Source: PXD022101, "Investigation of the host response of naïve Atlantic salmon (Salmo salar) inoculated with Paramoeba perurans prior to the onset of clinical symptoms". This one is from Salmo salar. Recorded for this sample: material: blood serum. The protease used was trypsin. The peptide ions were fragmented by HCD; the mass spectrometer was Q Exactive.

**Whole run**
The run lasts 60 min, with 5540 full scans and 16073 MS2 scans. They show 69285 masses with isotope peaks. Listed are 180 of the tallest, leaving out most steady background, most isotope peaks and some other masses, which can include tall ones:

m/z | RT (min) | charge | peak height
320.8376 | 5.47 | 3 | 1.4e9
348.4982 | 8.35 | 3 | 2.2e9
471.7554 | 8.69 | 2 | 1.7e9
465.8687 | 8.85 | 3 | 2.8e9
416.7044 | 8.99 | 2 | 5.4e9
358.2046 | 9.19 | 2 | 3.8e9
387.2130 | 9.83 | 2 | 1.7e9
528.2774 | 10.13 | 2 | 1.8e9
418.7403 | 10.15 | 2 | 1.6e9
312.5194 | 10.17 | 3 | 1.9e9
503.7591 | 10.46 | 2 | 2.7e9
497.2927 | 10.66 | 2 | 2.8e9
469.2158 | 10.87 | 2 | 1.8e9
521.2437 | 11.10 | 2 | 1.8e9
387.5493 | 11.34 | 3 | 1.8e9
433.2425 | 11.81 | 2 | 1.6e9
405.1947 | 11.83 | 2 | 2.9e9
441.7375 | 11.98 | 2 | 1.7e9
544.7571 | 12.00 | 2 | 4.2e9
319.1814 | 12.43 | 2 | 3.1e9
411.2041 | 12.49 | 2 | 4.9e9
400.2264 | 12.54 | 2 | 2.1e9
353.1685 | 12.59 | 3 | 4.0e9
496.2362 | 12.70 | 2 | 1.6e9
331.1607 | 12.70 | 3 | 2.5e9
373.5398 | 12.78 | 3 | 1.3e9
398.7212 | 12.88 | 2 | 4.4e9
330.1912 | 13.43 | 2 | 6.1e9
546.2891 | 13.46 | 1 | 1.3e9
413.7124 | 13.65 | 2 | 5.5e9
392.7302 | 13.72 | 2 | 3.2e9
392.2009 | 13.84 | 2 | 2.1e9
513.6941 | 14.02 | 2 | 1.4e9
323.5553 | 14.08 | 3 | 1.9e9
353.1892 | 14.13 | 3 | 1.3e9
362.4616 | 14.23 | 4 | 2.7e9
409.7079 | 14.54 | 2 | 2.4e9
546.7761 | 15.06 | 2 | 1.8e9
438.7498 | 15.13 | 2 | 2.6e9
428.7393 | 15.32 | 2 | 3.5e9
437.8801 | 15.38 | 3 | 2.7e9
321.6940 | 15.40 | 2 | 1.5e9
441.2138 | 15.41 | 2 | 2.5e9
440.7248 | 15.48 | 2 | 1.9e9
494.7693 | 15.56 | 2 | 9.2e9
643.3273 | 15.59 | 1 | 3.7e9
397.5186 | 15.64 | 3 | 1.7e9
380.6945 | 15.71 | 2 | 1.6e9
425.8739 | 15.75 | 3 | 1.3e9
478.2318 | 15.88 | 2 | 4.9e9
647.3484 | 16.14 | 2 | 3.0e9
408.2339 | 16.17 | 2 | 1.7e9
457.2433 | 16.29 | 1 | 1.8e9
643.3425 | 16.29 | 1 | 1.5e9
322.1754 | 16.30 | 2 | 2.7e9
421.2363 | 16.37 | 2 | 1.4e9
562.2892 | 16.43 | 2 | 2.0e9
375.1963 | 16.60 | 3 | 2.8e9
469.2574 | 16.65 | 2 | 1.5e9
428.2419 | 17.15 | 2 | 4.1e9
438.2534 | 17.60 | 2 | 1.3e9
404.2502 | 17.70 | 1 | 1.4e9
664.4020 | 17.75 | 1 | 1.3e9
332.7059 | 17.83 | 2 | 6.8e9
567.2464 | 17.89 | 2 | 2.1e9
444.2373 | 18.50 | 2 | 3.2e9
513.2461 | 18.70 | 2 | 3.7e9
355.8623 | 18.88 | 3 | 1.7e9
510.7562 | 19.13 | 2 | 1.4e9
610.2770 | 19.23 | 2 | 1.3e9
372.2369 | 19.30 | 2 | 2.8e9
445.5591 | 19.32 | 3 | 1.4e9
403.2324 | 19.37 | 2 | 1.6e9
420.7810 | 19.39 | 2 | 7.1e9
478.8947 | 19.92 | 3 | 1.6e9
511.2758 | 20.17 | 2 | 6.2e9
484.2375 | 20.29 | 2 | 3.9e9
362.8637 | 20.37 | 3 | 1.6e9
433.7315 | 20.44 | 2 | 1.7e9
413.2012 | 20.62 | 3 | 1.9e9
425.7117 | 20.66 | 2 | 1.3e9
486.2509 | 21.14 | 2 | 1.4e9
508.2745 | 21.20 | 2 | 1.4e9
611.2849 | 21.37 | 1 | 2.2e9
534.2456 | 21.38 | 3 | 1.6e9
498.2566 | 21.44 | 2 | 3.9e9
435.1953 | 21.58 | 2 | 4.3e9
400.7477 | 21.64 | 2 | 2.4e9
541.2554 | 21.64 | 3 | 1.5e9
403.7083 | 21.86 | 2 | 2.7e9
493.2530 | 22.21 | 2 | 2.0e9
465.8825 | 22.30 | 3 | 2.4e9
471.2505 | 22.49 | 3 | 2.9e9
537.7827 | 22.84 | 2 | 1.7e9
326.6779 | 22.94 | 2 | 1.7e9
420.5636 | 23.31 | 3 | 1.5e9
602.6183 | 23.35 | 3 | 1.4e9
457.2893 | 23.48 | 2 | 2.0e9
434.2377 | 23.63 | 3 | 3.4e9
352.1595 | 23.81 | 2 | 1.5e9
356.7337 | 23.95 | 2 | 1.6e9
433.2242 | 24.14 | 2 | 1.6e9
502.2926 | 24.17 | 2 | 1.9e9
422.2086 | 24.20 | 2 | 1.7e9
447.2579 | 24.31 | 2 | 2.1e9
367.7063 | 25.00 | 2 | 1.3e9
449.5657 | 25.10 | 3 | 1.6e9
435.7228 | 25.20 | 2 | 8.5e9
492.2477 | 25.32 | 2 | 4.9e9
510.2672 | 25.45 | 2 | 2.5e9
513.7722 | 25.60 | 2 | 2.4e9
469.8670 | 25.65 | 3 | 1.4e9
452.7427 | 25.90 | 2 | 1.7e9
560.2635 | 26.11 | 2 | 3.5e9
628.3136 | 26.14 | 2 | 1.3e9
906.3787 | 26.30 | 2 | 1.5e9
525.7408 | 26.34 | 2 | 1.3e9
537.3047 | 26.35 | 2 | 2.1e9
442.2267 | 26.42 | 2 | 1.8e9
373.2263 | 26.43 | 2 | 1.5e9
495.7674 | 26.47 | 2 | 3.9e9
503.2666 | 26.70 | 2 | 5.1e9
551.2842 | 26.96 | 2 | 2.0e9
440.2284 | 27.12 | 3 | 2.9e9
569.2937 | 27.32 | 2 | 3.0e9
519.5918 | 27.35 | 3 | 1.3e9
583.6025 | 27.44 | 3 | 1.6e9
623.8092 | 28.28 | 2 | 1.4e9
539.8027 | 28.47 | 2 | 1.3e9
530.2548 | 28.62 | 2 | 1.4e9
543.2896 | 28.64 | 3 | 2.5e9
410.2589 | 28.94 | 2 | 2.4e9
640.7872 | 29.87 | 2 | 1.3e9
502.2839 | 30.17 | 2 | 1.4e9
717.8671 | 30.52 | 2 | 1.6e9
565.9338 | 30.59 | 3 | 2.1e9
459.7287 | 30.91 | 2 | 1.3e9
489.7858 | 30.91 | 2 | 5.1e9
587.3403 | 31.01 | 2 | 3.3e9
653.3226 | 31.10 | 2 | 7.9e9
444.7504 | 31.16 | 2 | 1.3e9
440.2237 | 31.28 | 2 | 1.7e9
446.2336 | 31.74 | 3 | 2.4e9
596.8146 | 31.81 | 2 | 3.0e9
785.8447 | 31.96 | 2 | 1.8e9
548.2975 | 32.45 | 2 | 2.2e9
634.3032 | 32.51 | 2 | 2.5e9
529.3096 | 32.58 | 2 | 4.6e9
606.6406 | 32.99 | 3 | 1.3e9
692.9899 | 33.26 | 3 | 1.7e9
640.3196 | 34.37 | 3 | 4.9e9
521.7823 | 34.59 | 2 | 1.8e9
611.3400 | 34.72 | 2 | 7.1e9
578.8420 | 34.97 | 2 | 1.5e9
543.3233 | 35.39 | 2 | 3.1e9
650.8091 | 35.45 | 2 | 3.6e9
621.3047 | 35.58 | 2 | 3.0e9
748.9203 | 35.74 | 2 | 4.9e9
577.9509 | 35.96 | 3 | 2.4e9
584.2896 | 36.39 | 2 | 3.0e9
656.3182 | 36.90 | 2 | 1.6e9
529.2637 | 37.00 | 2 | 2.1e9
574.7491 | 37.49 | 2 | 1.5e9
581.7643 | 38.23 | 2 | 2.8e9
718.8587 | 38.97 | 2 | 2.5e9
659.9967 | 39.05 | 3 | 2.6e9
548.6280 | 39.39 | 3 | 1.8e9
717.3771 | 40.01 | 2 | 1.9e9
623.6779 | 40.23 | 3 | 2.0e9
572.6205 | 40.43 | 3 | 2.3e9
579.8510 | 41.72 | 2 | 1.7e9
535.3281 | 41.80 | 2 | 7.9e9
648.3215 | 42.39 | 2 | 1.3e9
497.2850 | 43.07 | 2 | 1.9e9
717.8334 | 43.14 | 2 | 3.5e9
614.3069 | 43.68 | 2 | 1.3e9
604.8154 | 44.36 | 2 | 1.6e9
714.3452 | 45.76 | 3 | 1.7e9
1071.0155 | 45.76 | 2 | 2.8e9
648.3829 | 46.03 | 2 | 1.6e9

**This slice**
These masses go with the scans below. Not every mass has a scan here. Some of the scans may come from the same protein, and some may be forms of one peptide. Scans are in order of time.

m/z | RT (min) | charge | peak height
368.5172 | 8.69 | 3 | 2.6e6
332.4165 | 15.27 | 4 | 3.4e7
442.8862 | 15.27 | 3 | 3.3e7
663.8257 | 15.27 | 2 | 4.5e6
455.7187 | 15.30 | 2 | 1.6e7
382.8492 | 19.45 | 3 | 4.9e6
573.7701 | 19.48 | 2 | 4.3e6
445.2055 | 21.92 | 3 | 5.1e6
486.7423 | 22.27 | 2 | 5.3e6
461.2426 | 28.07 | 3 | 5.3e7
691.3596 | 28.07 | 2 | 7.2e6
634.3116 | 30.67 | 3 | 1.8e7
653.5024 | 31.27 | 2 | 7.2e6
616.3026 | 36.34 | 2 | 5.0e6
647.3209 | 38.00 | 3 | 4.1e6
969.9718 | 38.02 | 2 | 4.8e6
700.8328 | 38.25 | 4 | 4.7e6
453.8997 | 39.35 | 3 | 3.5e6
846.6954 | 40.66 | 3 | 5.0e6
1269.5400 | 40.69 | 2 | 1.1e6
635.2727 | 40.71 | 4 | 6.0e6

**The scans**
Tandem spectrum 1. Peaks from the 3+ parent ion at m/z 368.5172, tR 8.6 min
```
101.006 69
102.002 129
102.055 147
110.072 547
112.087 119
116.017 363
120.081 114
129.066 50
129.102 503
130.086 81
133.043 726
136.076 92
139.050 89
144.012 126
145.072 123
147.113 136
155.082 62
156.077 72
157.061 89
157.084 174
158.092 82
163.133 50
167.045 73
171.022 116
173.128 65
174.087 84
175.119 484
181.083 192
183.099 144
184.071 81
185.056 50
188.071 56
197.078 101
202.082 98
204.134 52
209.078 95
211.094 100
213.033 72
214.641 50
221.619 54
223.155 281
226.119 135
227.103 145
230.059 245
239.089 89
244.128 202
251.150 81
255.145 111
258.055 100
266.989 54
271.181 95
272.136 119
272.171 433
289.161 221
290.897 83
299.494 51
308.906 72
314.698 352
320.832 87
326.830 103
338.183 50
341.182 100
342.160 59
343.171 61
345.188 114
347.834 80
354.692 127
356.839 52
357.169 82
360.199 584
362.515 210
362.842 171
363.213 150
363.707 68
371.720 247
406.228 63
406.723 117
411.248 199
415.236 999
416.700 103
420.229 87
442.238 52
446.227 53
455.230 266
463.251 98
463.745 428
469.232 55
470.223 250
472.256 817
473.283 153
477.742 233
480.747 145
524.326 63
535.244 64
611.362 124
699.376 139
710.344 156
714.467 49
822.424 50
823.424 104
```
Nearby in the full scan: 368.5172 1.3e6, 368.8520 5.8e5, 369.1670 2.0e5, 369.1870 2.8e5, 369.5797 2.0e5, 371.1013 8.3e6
Peptide matches: {"C[Carbamidomethyl]NSNSLRPR": "99%"}
Annotation:
- R-NH3 immonium, 112.09
- a1+, 133.04
- y1-NH3+, 158.09
- y1+, 175.12
- y3++, 214.64
- y2-NH3+, 255.15
- b2-NH3+, 258.06
- y4++, 271.18
- y2+, 272.17
- y5++, 314.70
- parent-H2O+++, 362.52
- parent-NH3+++, 362.84
- y6++, 371.72
- y7-H2O++, 406.23
- y7-NH3++, 406.72
- y3-NH3+, 411.25
- y7++, 415.24
- y8-H2O++, 463.25
- y8-NH3++, 463.75
- y8++, 472.26
- y4-NH3+, 524.33
- y5-NH3+, 611.36

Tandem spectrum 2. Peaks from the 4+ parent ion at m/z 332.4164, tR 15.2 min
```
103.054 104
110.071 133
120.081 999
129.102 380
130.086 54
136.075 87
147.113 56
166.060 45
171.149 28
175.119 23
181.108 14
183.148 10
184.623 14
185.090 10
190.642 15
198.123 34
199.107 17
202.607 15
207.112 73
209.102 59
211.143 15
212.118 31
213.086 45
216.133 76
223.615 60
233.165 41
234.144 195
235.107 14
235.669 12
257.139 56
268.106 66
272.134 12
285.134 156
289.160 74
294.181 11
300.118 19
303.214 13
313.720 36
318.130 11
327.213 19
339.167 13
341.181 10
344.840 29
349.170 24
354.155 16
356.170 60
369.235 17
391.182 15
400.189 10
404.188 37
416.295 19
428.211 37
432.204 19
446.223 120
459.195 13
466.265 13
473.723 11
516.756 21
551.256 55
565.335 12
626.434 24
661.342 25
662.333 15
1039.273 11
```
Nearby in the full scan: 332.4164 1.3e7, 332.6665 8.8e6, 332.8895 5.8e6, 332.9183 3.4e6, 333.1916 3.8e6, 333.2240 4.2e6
Peptide matches: {"FFHAYSKPDSK": "99%"}
Annotation:
- H immonium, 110.07
- F immonium, 120.08
- y1-H2O+, 129.10
- y1-NH3+, 130.09
- Y immonium, 136.08
- y1+, 147.11
- int HA-CO, 181.11
- int PD-CO, 185.09
- int AY-CO, 207.11
- int HA, 209.10
- int PD, 213.09
- y2-H2O+, 216.13
- y4++, 223.62
- y2+, 234.14
- int AY, 235.11
- int FH-CO, 257.14
- int FH, 285.13
- int PDS, 300.12
- int KPD, 341.18
- y9+++, 344.84
- y3+, 349.17
- int FHA, 356.17
- y4-H2O+, 428.21
- b3+, 432.20
- y4+, 446.22
- int HAYS, 459.20
- y9++, 516.76
- y6+, 661.34

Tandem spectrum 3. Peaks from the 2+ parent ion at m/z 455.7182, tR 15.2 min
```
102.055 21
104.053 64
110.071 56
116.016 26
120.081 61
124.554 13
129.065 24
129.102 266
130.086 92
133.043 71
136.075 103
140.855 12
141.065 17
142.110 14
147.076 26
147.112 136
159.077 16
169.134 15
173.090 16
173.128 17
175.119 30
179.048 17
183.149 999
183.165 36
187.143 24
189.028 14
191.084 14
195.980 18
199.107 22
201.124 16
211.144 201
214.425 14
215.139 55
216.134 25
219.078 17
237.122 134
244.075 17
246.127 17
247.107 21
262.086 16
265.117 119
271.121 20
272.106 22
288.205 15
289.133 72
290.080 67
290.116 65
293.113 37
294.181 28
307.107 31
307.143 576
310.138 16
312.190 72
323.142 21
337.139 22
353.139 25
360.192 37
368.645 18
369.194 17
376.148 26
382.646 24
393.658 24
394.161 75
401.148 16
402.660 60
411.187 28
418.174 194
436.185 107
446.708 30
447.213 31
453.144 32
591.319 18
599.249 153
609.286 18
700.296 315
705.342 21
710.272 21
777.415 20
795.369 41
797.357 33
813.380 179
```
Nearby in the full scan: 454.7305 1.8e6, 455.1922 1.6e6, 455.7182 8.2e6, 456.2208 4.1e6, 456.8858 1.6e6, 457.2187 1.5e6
Peptide matches: {"LPTEC[Carbamidomethyl]YK": "30%", "LPTEYC[Carbamidomethyl]K": "10%", "PLTEC[Carbamidomethyl]YK": "5%"}
Annotation (first sequence):
- E immonium, 102.06
- y1-H2O+, 129.10
- y1-NH3+, 130.09
- C(cam) immonium, 133.04
- Y immonium, 136.08
- y1+, 147.11
- a2+, 183.15
- b2+, 211.14
- b3-H2O+, 294.18
- b3+, 312.19
- int EC[Carbamidomethyl]Y, 453.14
- y4+, 599.25
- y5+, 700.30

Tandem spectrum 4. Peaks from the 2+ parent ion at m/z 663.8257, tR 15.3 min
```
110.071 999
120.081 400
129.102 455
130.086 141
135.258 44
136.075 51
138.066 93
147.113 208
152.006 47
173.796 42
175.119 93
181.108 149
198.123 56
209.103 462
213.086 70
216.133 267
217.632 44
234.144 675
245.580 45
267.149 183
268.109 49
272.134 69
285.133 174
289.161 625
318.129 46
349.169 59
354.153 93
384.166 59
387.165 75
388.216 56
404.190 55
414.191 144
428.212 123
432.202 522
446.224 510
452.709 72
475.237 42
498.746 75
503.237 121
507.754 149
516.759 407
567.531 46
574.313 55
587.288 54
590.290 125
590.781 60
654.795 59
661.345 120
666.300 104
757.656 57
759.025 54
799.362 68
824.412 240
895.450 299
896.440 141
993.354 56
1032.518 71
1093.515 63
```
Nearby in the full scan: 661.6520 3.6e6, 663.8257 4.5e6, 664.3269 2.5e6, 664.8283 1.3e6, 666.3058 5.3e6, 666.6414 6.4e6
The same neutral mass as scan 2, at another charge and at about the same time. Recurring here: scan 2's b3+, y1+, y2+, y3+, y4+, y6+ and y9++.
Peptide matches: {"FFHAYSKPDSK": "99%"}
Annotation:
- H immonium, 110.07
- F immonium, 120.08
- y1-H2O+, 129.10
- y1-NH3+, 130.09
- Y immonium, 136.08
- y1+, 147.11
- int HA-CO, 181.11
- int HA, 209.10
- int PD, 213.09
- y2-H2O+, 216.13
- y2+, 234.14
- a2+, 267.15
- int FH, 285.13
- y3+, 349.17
- y7-NH3++, 404.19
- b3-H2O+, 414.19
- y4-H2O+, 428.21
- b3+, 432.20
- y4+, 446.22
- b4+, 503.24
- y9-H2O++, 507.75
- y9++, 516.76
- y5+, 574.31
- y10++, 590.29
- b10++, 590.78
- y6+, 661.35
- b5+, 666.30
- y7+, 824.41
- y8+, 895.45
- y9+, 1032.52
- b9+, 1093.52

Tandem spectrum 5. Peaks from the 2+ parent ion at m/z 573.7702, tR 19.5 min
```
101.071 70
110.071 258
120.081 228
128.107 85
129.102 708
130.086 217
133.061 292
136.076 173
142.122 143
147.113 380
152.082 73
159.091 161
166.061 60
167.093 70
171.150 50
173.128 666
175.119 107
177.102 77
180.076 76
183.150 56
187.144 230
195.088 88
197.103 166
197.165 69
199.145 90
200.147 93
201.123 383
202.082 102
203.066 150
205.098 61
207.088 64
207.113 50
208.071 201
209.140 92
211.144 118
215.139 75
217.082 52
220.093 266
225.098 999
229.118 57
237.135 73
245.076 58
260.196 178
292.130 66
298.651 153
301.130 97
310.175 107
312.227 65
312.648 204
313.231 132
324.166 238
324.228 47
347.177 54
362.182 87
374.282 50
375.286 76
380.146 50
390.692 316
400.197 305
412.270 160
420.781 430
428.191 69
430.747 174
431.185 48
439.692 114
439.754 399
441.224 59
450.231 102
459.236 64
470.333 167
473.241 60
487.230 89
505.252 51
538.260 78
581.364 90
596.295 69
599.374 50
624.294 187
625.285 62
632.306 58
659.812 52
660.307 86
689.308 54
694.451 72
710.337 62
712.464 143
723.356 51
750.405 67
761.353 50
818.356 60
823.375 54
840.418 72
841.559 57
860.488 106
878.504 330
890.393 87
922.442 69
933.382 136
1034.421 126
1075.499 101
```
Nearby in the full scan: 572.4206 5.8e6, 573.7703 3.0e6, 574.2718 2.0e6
Peptide matches: {"SHVYHVGFSN": "99%"}
Annotation:
- H immonium, 110.07
- F immonium, 120.08
- y1+, 133.06
- Y immonium, 136.08
- a2+, 197.10
- y2-H2O+, 202.08
- y2-NH3+, 203.07
- b2-H2O+, 207.09
- y2+, 220.09
- b2+, 225.10
- int GFS, 292.13
- b5++, 312.65
- b3+, 324.17
- b6++, 362.18
- b7++, 390.69
- int HVY, 400.20
- int HVGF, 441.22
- a4+, 459.24
- b4+, 487.23
- a5+, 596.30
- b5+, 624.29
- y6+, 660.31
- b6+, 723.36
- y7+, 823.38
- y8+, 922.44

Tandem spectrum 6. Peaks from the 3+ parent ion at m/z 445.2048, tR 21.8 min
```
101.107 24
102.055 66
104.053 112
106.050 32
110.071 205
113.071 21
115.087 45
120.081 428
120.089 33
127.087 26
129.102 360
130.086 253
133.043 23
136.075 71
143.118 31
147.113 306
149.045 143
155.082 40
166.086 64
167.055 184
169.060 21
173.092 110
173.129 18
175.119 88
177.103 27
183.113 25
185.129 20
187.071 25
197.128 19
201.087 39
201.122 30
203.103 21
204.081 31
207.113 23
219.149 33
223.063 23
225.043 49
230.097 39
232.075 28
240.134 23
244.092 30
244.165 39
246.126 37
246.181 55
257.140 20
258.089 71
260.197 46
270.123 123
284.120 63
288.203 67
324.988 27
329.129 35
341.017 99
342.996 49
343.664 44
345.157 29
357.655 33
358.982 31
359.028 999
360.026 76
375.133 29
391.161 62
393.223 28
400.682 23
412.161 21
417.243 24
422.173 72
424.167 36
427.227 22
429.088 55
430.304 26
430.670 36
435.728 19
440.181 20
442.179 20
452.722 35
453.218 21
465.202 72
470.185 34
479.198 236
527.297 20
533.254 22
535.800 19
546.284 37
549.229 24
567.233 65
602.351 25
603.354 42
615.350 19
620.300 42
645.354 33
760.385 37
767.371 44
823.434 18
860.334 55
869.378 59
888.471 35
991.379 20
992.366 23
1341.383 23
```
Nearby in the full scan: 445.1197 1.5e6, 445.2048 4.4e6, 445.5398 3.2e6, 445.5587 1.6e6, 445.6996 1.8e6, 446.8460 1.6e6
Peptide matches: {"PC[Carbamidomethyl]ATHFENMVK": "99%"}
Annotation:
- K immonium, 101.11
- E immonium, 102.06
- M immonium, 104.05
- H immonium, 110.07
- F immonium, 120.08
- y1-H2O+, 129.10
- y1-NH3+, 130.09
- C(cam) immonium, 133.04
- y1+, 147.11
- a2+, 230.10
- y2+, 246.18
- b2+, 258.09
- b5++, 284.12
- b3+, 329.13
- int NMV, 345.16
- b6++, 357.66
- int ENM, 375.13
- int FEN, 391.16
- b4-H2O+, 412.16
- b7++, 422.17
- y7++, 452.72
- b8-H2O++, 470.19
- b8++, 479.20
- b5-H2O+, 549.23
- b5+, 567.23
- y5+, 620.30
- y6+, 767.37

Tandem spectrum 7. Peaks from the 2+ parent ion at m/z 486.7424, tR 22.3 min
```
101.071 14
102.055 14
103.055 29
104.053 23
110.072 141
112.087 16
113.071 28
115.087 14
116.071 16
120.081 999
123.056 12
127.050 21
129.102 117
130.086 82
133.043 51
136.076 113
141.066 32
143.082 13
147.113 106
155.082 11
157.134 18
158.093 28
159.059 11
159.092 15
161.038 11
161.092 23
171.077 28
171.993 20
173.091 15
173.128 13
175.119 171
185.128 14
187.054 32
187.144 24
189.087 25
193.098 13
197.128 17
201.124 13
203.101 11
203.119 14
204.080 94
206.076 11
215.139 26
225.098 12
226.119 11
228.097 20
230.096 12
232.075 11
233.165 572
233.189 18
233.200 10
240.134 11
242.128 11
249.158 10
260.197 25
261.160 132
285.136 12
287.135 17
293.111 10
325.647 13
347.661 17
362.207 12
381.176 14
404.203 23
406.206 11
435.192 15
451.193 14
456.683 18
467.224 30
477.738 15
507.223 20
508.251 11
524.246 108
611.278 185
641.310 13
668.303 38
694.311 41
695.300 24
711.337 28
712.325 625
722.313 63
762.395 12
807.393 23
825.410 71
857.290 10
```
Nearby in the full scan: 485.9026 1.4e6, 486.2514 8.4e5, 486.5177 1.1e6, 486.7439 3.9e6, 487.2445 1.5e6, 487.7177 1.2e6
Peptide matches: {"FLTSGYQ[Deamidated]R": "99%"}
Annotation:
- R-NH3 immonium, 112.09
- F immonium, 120.08
- Y immonium, 136.08
- y1-NH3+, 158.09
- int TS-CO, 161.09
- int TS-H2O, 171.08
- y1+, 175.12
- int LT-CO, 187.14
- int TS, 189.09
- int LT-H2O, 197.13
- int LT, 215.14
- a2+, 233.17
- b2+, 261.16
- y2-NH3+, 287.14
- int YQ[Deamidated], 293.11
- y6-H2O++, 347.66
- b3+, 362.21
- y7-H2O++, 404.20
- y3+, 467.22
- parent-H2O++, 477.74
- y4-NH3+, 507.22
- y4+, 524.25
- y5+, 611.28
- y6-H2O+, 694.31
- y6-NH3+, 695.30
- y6+, 712.33
- y7-H2O+, 807.39
- y7+, 825.41

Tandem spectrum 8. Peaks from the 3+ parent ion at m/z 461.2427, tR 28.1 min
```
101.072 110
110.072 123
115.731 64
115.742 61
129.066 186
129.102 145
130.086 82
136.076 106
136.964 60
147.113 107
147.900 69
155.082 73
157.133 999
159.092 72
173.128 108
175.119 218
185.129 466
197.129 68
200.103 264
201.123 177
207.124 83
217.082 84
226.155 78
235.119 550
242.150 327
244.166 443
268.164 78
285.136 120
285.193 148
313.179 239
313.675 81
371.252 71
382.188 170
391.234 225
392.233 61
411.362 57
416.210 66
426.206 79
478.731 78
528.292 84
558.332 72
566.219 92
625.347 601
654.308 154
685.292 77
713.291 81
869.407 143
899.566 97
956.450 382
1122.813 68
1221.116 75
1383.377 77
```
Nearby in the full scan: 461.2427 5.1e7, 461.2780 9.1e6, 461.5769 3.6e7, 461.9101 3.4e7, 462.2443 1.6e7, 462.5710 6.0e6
Peptide matches: {"LAGALSEDPHFPK": "99%"}
Annotation:
- int AG-CO, 101.07
- H immonium, 110.07
- int AG, 129.07
- y1-H2O+, 129.10
- y1-NH3+, 130.09
- y1+, 147.11
- a2+, 157.13
- int LS-CO, 173.13
- b2+, 185.13
- int AGA, 200.10
- int LS, 201.12
- int PH-CO, 207.12
- int SE, 217.08
- y2-H2O+, 226.16
- int PH, 235.12
- b3+, 242.15
- y2+, 244.17
- int HF, 285.14
- y5++, 313.18
- int PHF, 382.19
- y3+, 391.23
- y7-H2O++, 426.21
- y8++, 478.73
- y4+, 528.29
- y5+, 625.35
- y7+, 869.41
- y8+, 956.45

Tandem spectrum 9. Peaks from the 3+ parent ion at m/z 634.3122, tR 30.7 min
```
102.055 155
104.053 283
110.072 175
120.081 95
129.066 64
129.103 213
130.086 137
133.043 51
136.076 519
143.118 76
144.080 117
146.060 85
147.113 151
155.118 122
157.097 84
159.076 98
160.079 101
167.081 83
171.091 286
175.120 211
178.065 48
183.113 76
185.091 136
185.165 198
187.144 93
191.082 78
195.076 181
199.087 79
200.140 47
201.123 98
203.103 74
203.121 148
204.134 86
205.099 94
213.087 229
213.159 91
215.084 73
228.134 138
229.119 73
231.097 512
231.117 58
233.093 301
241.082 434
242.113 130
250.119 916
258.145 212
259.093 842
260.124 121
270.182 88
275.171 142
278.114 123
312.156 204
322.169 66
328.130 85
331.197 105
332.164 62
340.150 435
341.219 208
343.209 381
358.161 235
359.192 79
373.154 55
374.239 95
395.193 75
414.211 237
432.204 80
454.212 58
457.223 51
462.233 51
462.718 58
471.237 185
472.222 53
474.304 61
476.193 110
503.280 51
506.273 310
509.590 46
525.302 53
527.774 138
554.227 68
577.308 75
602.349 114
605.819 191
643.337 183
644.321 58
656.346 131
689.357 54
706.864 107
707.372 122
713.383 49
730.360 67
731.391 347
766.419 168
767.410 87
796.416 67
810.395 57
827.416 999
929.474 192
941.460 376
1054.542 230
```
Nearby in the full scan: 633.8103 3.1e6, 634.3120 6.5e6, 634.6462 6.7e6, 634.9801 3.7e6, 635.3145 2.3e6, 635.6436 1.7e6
Peptide matches: {"EEVMTTGVLNPSHYPAR": "99%"}
Annotation:
- a1+, 102.06
- M immonium, 104.05
- H immonium, 110.07
- int GV-CO, 129.10
- Y immonium, 136.08
- int GV, 157.10
- int TG, 159.08
- int PS-H2O, 167.08
- y1+, 175.12
- int PS, 185.09
- int VL-CO, 185.17
- int LN-CO, 200.14
- int EV-CO, 201.12
- int TT, 203.10
- int VM-CO, 203.12
- int MT-CO, 205.10
- int VL, 213.16
- int MT-H2O, 215.08
- int LN, 228.13
- int EV, 229.12
- a2+, 231.10
- int VM, 231.12
- int MT, 233.09
- b2-H2O+, 241.08
- int TTG-H2O, 242.11
- int TGV, 258.15
- b2+, 259.09
- int TTG, 260.12
- int GVL, 270.18
- y5++, 322.17
- int VMT, 332.16
- b3-H2O+, 340.15
- y3+, 343.21
- b3+, 358.16
- int TTGV, 359.19
- y7++, 414.21
- y8-H2O++, 462.23
- y8-NH3++, 462.72
- y8++, 471.24
- y4+, 506.27
- y9++, 527.77
- y10++, 577.31
- y11++, 605.82
- y5+, 643.34
- y12++, 656.35
- y13++, 706.86
- y13++ isotope, 707.37
- y6+, 730.36
- y7-NH3+, 810.40
- y7+, 827.42
- y8+, 941.46
- y9+, 1054.54

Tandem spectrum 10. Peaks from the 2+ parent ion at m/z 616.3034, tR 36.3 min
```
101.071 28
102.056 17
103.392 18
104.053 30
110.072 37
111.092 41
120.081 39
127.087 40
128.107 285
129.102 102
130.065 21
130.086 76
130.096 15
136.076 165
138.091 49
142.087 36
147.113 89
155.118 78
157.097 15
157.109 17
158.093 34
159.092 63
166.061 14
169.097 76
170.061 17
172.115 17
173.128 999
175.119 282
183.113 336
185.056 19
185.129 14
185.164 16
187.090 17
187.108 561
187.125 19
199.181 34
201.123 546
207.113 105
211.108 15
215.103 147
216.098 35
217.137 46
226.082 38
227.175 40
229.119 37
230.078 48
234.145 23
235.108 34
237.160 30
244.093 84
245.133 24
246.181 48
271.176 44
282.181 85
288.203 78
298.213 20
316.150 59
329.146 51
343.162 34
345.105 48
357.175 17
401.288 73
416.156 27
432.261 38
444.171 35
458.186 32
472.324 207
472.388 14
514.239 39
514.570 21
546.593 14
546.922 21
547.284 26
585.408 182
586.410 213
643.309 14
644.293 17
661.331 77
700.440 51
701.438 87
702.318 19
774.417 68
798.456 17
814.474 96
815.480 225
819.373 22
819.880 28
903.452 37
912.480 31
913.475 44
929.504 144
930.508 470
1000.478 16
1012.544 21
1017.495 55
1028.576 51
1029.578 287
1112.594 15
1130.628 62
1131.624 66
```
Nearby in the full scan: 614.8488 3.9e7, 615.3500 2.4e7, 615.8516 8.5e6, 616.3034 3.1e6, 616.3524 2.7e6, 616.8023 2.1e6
Peptide matches: {"DVNEINDWVK": "99%"}
Annotation:
- E immonium, 102.06
- y1-H2O+, 129.10
- y1-NH3+, 130.09
- y1+, 147.11
- W immonium, 159.09
- a2+, 187.11
- b2+, 215.10
- y2+, 246.18
- b3+, 329.15
- y3+, 432.26
- b4+, 458.19
- y4+, 547.28
- y5+, 661.33
- y6+, 774.42
- y7+, 903.45
- y8-NH3+, 1000.48
- y8+, 1017.50
Probable second peptide in the scan: VTVDNDIALLR (2+, m/z 614.85): y1+ 175.12, b2+ 201.12, y2+ 288.20, y3+ 401.29, y4+ 472.32, y5+ 585.41, b6+ 644.29, y6+ 700.44, y7+ 814.47, y8+ 929.50, y9+ 1028.58

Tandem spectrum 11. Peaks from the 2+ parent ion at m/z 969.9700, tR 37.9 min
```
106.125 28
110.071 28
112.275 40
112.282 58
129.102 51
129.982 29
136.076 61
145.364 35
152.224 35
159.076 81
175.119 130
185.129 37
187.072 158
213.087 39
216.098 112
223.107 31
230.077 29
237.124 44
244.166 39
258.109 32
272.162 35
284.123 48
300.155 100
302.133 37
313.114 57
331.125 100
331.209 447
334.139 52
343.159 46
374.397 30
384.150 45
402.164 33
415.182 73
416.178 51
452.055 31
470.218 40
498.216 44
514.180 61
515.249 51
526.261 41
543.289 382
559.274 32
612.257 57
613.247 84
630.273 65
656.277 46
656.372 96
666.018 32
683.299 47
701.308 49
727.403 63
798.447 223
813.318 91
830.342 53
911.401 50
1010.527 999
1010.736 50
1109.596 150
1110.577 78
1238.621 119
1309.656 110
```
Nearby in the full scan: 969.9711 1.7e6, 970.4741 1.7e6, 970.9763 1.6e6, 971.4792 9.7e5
Peptide matches: {"DALDNTAEVPDAALPDGVR": "99%"}
Annotation:
- a2+, 159.08
- y1+, 175.12
- int AL, 185.13
- b2+, 187.07
- int PD, 213.09
- int NT, 216.10
- int DN, 230.08
- int DAA, 258.11
- a3+, 272.16
- int PDA, 284.12
- b3+, 300.16
- int TAE, 302.13
- int DNT-H2O, 313.11
- int DNT, 331.13
- y3+, 331.21
- int LDN, 343.16
- int DNTA, 402.16
- b4+, 415.18
- int NTAE, 416.18
- y5-NH3+, 526.26
- y5+, 543.29
- b6-H2O+, 612.26
- b6-NH3+, 613.25
- b6+, 630.27
- y6+, 656.37
- b7-H2O+, 683.30
- b7+, 701.31
- y7+, 727.40
- y8+, 798.45
- b8-NH3+, 813.32
- b9-H2O+, 911.40
- y10+, 1010.53
- y11+, 1109.60

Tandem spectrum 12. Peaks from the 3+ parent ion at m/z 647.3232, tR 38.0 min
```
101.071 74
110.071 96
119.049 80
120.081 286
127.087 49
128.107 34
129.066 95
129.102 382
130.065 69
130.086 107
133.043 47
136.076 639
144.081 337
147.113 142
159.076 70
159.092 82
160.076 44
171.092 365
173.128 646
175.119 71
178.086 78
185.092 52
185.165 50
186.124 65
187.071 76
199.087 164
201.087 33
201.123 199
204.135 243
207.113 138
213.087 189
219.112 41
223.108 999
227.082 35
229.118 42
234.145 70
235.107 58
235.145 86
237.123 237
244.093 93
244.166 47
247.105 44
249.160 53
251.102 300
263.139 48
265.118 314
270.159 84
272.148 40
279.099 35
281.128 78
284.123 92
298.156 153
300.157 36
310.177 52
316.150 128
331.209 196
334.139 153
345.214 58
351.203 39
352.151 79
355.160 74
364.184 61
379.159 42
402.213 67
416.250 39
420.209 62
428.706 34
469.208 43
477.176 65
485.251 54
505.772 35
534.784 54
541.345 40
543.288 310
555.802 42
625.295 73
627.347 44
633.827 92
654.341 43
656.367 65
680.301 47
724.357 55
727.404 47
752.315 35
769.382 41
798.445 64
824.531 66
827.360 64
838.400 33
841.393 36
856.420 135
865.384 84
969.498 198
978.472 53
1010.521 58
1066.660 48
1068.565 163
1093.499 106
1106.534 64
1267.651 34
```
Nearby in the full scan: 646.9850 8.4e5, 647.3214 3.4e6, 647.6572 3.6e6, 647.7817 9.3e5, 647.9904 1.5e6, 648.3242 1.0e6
Peptide matches: {"DALDNTAEVPDAALPDGVR picked at isotope +1": "75%"}
Annotation:
- a2+, 159.08
- y1+, 175.12
- b2+, 187.07
- y5-H2O++, 263.14
- y5++, 272.15
- b3+, 300.16
- y3+, 331.21
- y10++, 505.77
- y5+, 543.29
- y6+, 656.37
- y7+, 727.40
- y8+, 798.45
- y10+, 1010.52

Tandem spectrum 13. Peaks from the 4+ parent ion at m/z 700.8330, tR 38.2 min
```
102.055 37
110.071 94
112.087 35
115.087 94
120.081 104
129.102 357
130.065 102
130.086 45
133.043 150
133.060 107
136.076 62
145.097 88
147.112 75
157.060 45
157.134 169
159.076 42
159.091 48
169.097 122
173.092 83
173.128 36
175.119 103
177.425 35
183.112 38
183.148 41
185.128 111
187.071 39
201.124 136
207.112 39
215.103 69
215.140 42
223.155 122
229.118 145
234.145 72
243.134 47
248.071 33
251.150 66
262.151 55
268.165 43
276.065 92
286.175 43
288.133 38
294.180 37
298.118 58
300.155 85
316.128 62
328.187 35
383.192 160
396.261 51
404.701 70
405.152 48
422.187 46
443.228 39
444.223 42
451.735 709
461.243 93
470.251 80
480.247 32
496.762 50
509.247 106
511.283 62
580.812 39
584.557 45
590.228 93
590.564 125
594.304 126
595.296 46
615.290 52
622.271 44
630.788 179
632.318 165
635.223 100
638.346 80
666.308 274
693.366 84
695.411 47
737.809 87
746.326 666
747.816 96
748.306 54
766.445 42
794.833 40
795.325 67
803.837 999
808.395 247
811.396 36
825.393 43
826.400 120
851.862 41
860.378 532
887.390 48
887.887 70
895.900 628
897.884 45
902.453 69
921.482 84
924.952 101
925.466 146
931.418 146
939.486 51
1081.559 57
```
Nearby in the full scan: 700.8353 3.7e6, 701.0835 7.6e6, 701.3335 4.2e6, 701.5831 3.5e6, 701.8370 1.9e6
Peptide matches: {"EWKPAVDLAAIDC[Carbamidomethyl]ANEDNRPIC[Carbamidomethyl]SR": "99%"}
Annotation:
- a1+, 102.06
- R-NH3 immonium, 112.09
- C(cam) immonium, 133.04
- int LA-CO, 157.13
- W immonium, 159.09
- int PA, 169.10
- y1+, 175.12
- int LA, 185.13
- int DL-CO, 201.12
- int VD, 215.10
- int DL, 229.12
- int C[Carbamidomethyl]S, 248.07
- y2+, 262.15
- int PAV, 268.17
- int DC[Carbamidomethyl], 276.07
- a2+, 288.13
- b2-H2O+, 298.12
- int DLA, 300.16
- b2+, 316.13
- int VDL, 328.19
- int PAVD, 383.19
- int KPAV, 396.26
- b7-H2O++, 404.70
- y3-NH3+, 405.15
- y3+, 422.19
- y7-NH3++, 443.23
- b3+, 444.22
- y7++, 451.74
- b8-H2O++, 461.24
- b8++, 470.25
- b9-H2O++, 496.76
- y8++, 509.25
- b5-H2O+, 594.30
- b5-NH3+, 595.30
- y5-NH3+, 615.29
- y10-NH3++, 622.27
- y10++, 630.79
- y5+, 632.32
- y11++, 666.31
- b6-H2O+, 693.37
- y12-NH3++, 737.81
- y12++, 746.33
- y13-H2O++, 794.83
- y13-NH3++, 795.33
- y13++, 803.84
- b7-H2O+, 808.40
- b7+, 826.40
- y14-NH3++, 851.86
- y14++, 860.38
- y15-NH3++, 887.39
- y15-NH3++ isotope, 887.89
- y15++, 895.90
- y7+, 902.45
- b8-H2O+, 921.48
- y16++, 931.42
- b8+, 939.49
- b10+, 1081.56

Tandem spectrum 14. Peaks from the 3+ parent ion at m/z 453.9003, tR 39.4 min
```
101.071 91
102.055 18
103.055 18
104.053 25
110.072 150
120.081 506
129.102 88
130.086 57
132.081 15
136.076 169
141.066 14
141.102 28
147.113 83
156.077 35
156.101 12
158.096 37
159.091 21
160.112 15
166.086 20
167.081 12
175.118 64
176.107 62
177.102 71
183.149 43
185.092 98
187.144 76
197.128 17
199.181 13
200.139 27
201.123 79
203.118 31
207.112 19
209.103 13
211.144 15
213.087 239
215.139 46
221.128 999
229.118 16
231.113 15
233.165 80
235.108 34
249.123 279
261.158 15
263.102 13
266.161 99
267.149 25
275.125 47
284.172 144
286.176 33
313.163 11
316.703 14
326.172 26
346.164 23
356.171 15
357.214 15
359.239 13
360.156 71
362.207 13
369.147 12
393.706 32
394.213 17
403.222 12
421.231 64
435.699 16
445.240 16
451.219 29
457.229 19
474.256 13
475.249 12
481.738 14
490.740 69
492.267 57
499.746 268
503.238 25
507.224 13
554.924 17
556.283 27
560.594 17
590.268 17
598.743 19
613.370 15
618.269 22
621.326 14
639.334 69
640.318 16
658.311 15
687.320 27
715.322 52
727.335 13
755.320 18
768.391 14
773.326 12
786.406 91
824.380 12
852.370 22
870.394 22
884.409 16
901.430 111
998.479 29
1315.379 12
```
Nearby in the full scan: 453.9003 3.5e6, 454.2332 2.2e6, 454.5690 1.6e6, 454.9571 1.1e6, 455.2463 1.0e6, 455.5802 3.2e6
Peptide matches: {"TFLPDFFAHHK": "99%"}
Annotation:
- H immonium, 110.07
- F immonium, 120.08
- y1-H2O+, 129.10
- y1-NH3+, 130.09
- y1+, 147.11
- int LP-CO, 183.15
- int PD-CO, 185.09
- int AH, 209.10
- int LP, 211.14
- int PD, 213.09
- a2+, 221.13
- b2-H2O+, 231.11
- int FL-CO, 233.17
- int DF-CO, 235.11
- b2+, 249.12
- int FL, 261.16
- int DF, 263.10
- y2-H2O+, 266.16
- y2-NH3+, 267.15
- int HH, 275.13
- y2+, 284.17
- int LPD, 326.17
- int AHH, 346.16
- int FAH, 356.17
- int PDF, 360.16
- b3+, 362.21
- y6++, 393.71
- y3-H2O+, 403.22
- y3+, 421.23
- y7++, 451.22
- y4-H2O+, 474.26
- y8-H2O++, 490.74
- y4+, 492.27
- y8++, 499.75
- int FFAH, 503.24
- int PDFF, 507.22
- y9++, 556.28
- y5+, 639.33
- int PDFFAH, 715.32
- y6+, 786.41
- y7-NH3+, 884.41
- y7+, 901.43
- y8+, 998.48

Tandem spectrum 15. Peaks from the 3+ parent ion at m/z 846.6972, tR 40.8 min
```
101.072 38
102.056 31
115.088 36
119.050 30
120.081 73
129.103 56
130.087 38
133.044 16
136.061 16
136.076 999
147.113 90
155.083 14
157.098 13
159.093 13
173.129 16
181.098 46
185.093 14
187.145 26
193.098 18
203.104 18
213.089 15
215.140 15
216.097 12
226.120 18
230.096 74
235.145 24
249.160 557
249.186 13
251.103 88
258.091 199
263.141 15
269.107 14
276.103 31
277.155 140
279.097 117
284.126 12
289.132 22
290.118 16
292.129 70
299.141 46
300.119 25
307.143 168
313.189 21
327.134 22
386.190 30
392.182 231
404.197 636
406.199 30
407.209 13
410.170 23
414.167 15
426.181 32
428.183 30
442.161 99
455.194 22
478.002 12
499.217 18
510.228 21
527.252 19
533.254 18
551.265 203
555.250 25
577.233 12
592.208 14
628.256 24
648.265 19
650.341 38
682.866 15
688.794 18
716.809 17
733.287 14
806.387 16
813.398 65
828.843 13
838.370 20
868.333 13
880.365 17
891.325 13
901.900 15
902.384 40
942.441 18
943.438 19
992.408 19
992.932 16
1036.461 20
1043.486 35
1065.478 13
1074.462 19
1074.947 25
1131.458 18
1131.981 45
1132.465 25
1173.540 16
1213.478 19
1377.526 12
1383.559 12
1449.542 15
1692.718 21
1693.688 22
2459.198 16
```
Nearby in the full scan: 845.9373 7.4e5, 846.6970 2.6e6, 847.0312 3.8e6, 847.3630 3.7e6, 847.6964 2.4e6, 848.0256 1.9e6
Peptide matches: {"IYDYYQPSDQAETEYVFPC[Carbamidomethyl]K + a sodium ion in place of a proton (+21.982 Da) (site open)": "90%"}
Annotation:
- Q immonium, 101.07
- E immonium, 102.06
- F immonium, 120.08
- y1-H2O+, 129.10
- y1-NH3+, 130.09
- C(cam) immonium, 133.04
- Y immonium, 136.08
- y1+, 147.11
- int PS-CO, 157.10
- int PS, 185.09
- int QP, 226.12
- int PC[Carbamidomethyl]-CO, 230.10
- int YV-CO, 235.15
- a2+, 249.16
- int YD-CO, 251.10
- int PC[Carbamidomethyl], 258.09
- int YV, 263.14
- b2+, 277.16
- int YD, 279.10
- y2-H2O+, 289.13
- y2-NH3+, 290.12
- int YQ, 292.13
- int YY-CO, 299.14
- y2+, 307.14
- int YY, 327.13
- b3+, 392.18
- y3+, 404.20
- int YDY, 442.16
- int YYQ, 455.19
- a4+, 527.25
- y4-H2O+, 533.25
- y4+, 551.27
- b4+, 555.25
- y5+, 650.34
- y6+, 813.40
- y15-NH3++, 902.38
- y7+, 942.44
- y7+ isotope, 943.44
- y8+, 1043.49
- y18++, 1131.46
- y14+, 1692.72

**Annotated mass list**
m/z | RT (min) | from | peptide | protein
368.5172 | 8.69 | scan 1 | C[Carbamidomethyl]NSNSLRPR | Alpha-2-macroglobulin (A0A1S3NRT6)
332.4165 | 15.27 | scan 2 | FFHAYSKPDSK | Sulfhydryl oxidase (A0A1S3PBL0)
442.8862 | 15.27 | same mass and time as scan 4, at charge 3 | FFHAYSKPDSK | Sulfhydryl oxidase (A0A1S3PBL0)
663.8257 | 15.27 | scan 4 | FFHAYSKPDSK | Sulfhydryl oxidase (A0A1S3PBL0)
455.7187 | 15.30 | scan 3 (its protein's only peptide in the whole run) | LPTEC[Carbamidomethyl]YK (only a guess) | Interleukin-1 receptor type 1 (A0A1S3NZ22), if the peptide is right (rests on one peptide)
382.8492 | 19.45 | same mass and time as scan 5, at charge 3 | SHVYHVGFSN | Alpha-2-macroglobulin (A0A1S3NRT6)
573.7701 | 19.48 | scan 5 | SHVYHVGFSN | Alpha-2-macroglobulin (A0A1S3NRT6)
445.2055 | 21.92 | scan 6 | PC[Carbamidomethyl]ATHFENMVK | Sulfhydryl oxidase (A0A1S3PBL0)
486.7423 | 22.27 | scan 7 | FLTSGYQ[Deamidated]R | Alpha-2-macroglobulin (A0A1S3NRT6)
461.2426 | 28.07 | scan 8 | LAGALSEDPHFPK | Sulfhydryl oxidase (A0A1S3PBL0)
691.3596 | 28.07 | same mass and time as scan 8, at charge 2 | LAGALSEDPHFPK | Sulfhydryl oxidase (A0A1S3PBL0)
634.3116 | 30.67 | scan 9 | EEVMTTGVLNPSHYPAR | LXN
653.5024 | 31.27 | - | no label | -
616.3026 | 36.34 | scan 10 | DVNEINDWVK | Pigment epithelium-derived factor (A0A1S3RKU6)
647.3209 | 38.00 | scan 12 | DALDNTAEVPDAALPDGVR picked at isotope +1 (uncertain) | Sulfhydryl oxidase (A0A1S3PBL0), if the peptide is right
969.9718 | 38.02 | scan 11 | DALDNTAEVPDAALPDGVR | Sulfhydryl oxidase (A0A1S3PBL0)
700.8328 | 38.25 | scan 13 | EWKPAVDLAAIDC[Carbamidomethyl]ANEDNRPIC[Carbamidomethyl]SR | Sulfhydryl oxidase (A0A1S3PBL0)
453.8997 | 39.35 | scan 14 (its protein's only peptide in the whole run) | TFLPDFFAHHK | TR11B (rests on one peptide)
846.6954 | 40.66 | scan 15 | IYDYYQPSDQAETEYVFPC[Carbamidomethyl]K with a sodium ion in place of a proton (+21.982 Da); the site is not settled | Alpha-2-macroglobulin (A0A1S3NRT6)
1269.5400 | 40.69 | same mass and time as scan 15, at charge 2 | IYDYYQPSDQAETEYVFPC[Carbamidomethyl]K with a sodium ion in place of a proton (+21.982 Da) (unlocalised) | Alpha-2-macroglobulin (A0A1S3NRT6)
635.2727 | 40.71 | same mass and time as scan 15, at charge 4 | IYDYYQPSDQAETEYVFPC[Carbamidomethyl]K with a sodium ion in place of a proton (+21.982 Da) (unlocalised) | Alpha-2-macroglobulin (A0A1S3NRT6)

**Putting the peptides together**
- Scans 1, 5, 7 and 15: 4 peptides of Alpha-2-macroglobulin (LOC106580921, A0A1S3NRT6). These scans cover residues 711-720, 1022-1029, 1344-1352 and 1442-1461 of its 1461 residues.
- Scans 2, 4, 6, 8, 11 and 13: 5 peptides of Sulfhydryl oxidase (LOC106584316, A0A1S3PBL0). These scans cover residues 98-121, 132-142, 383-401, 457-467 and 494-506 of its 812 residues. Scan 12 may belong here too.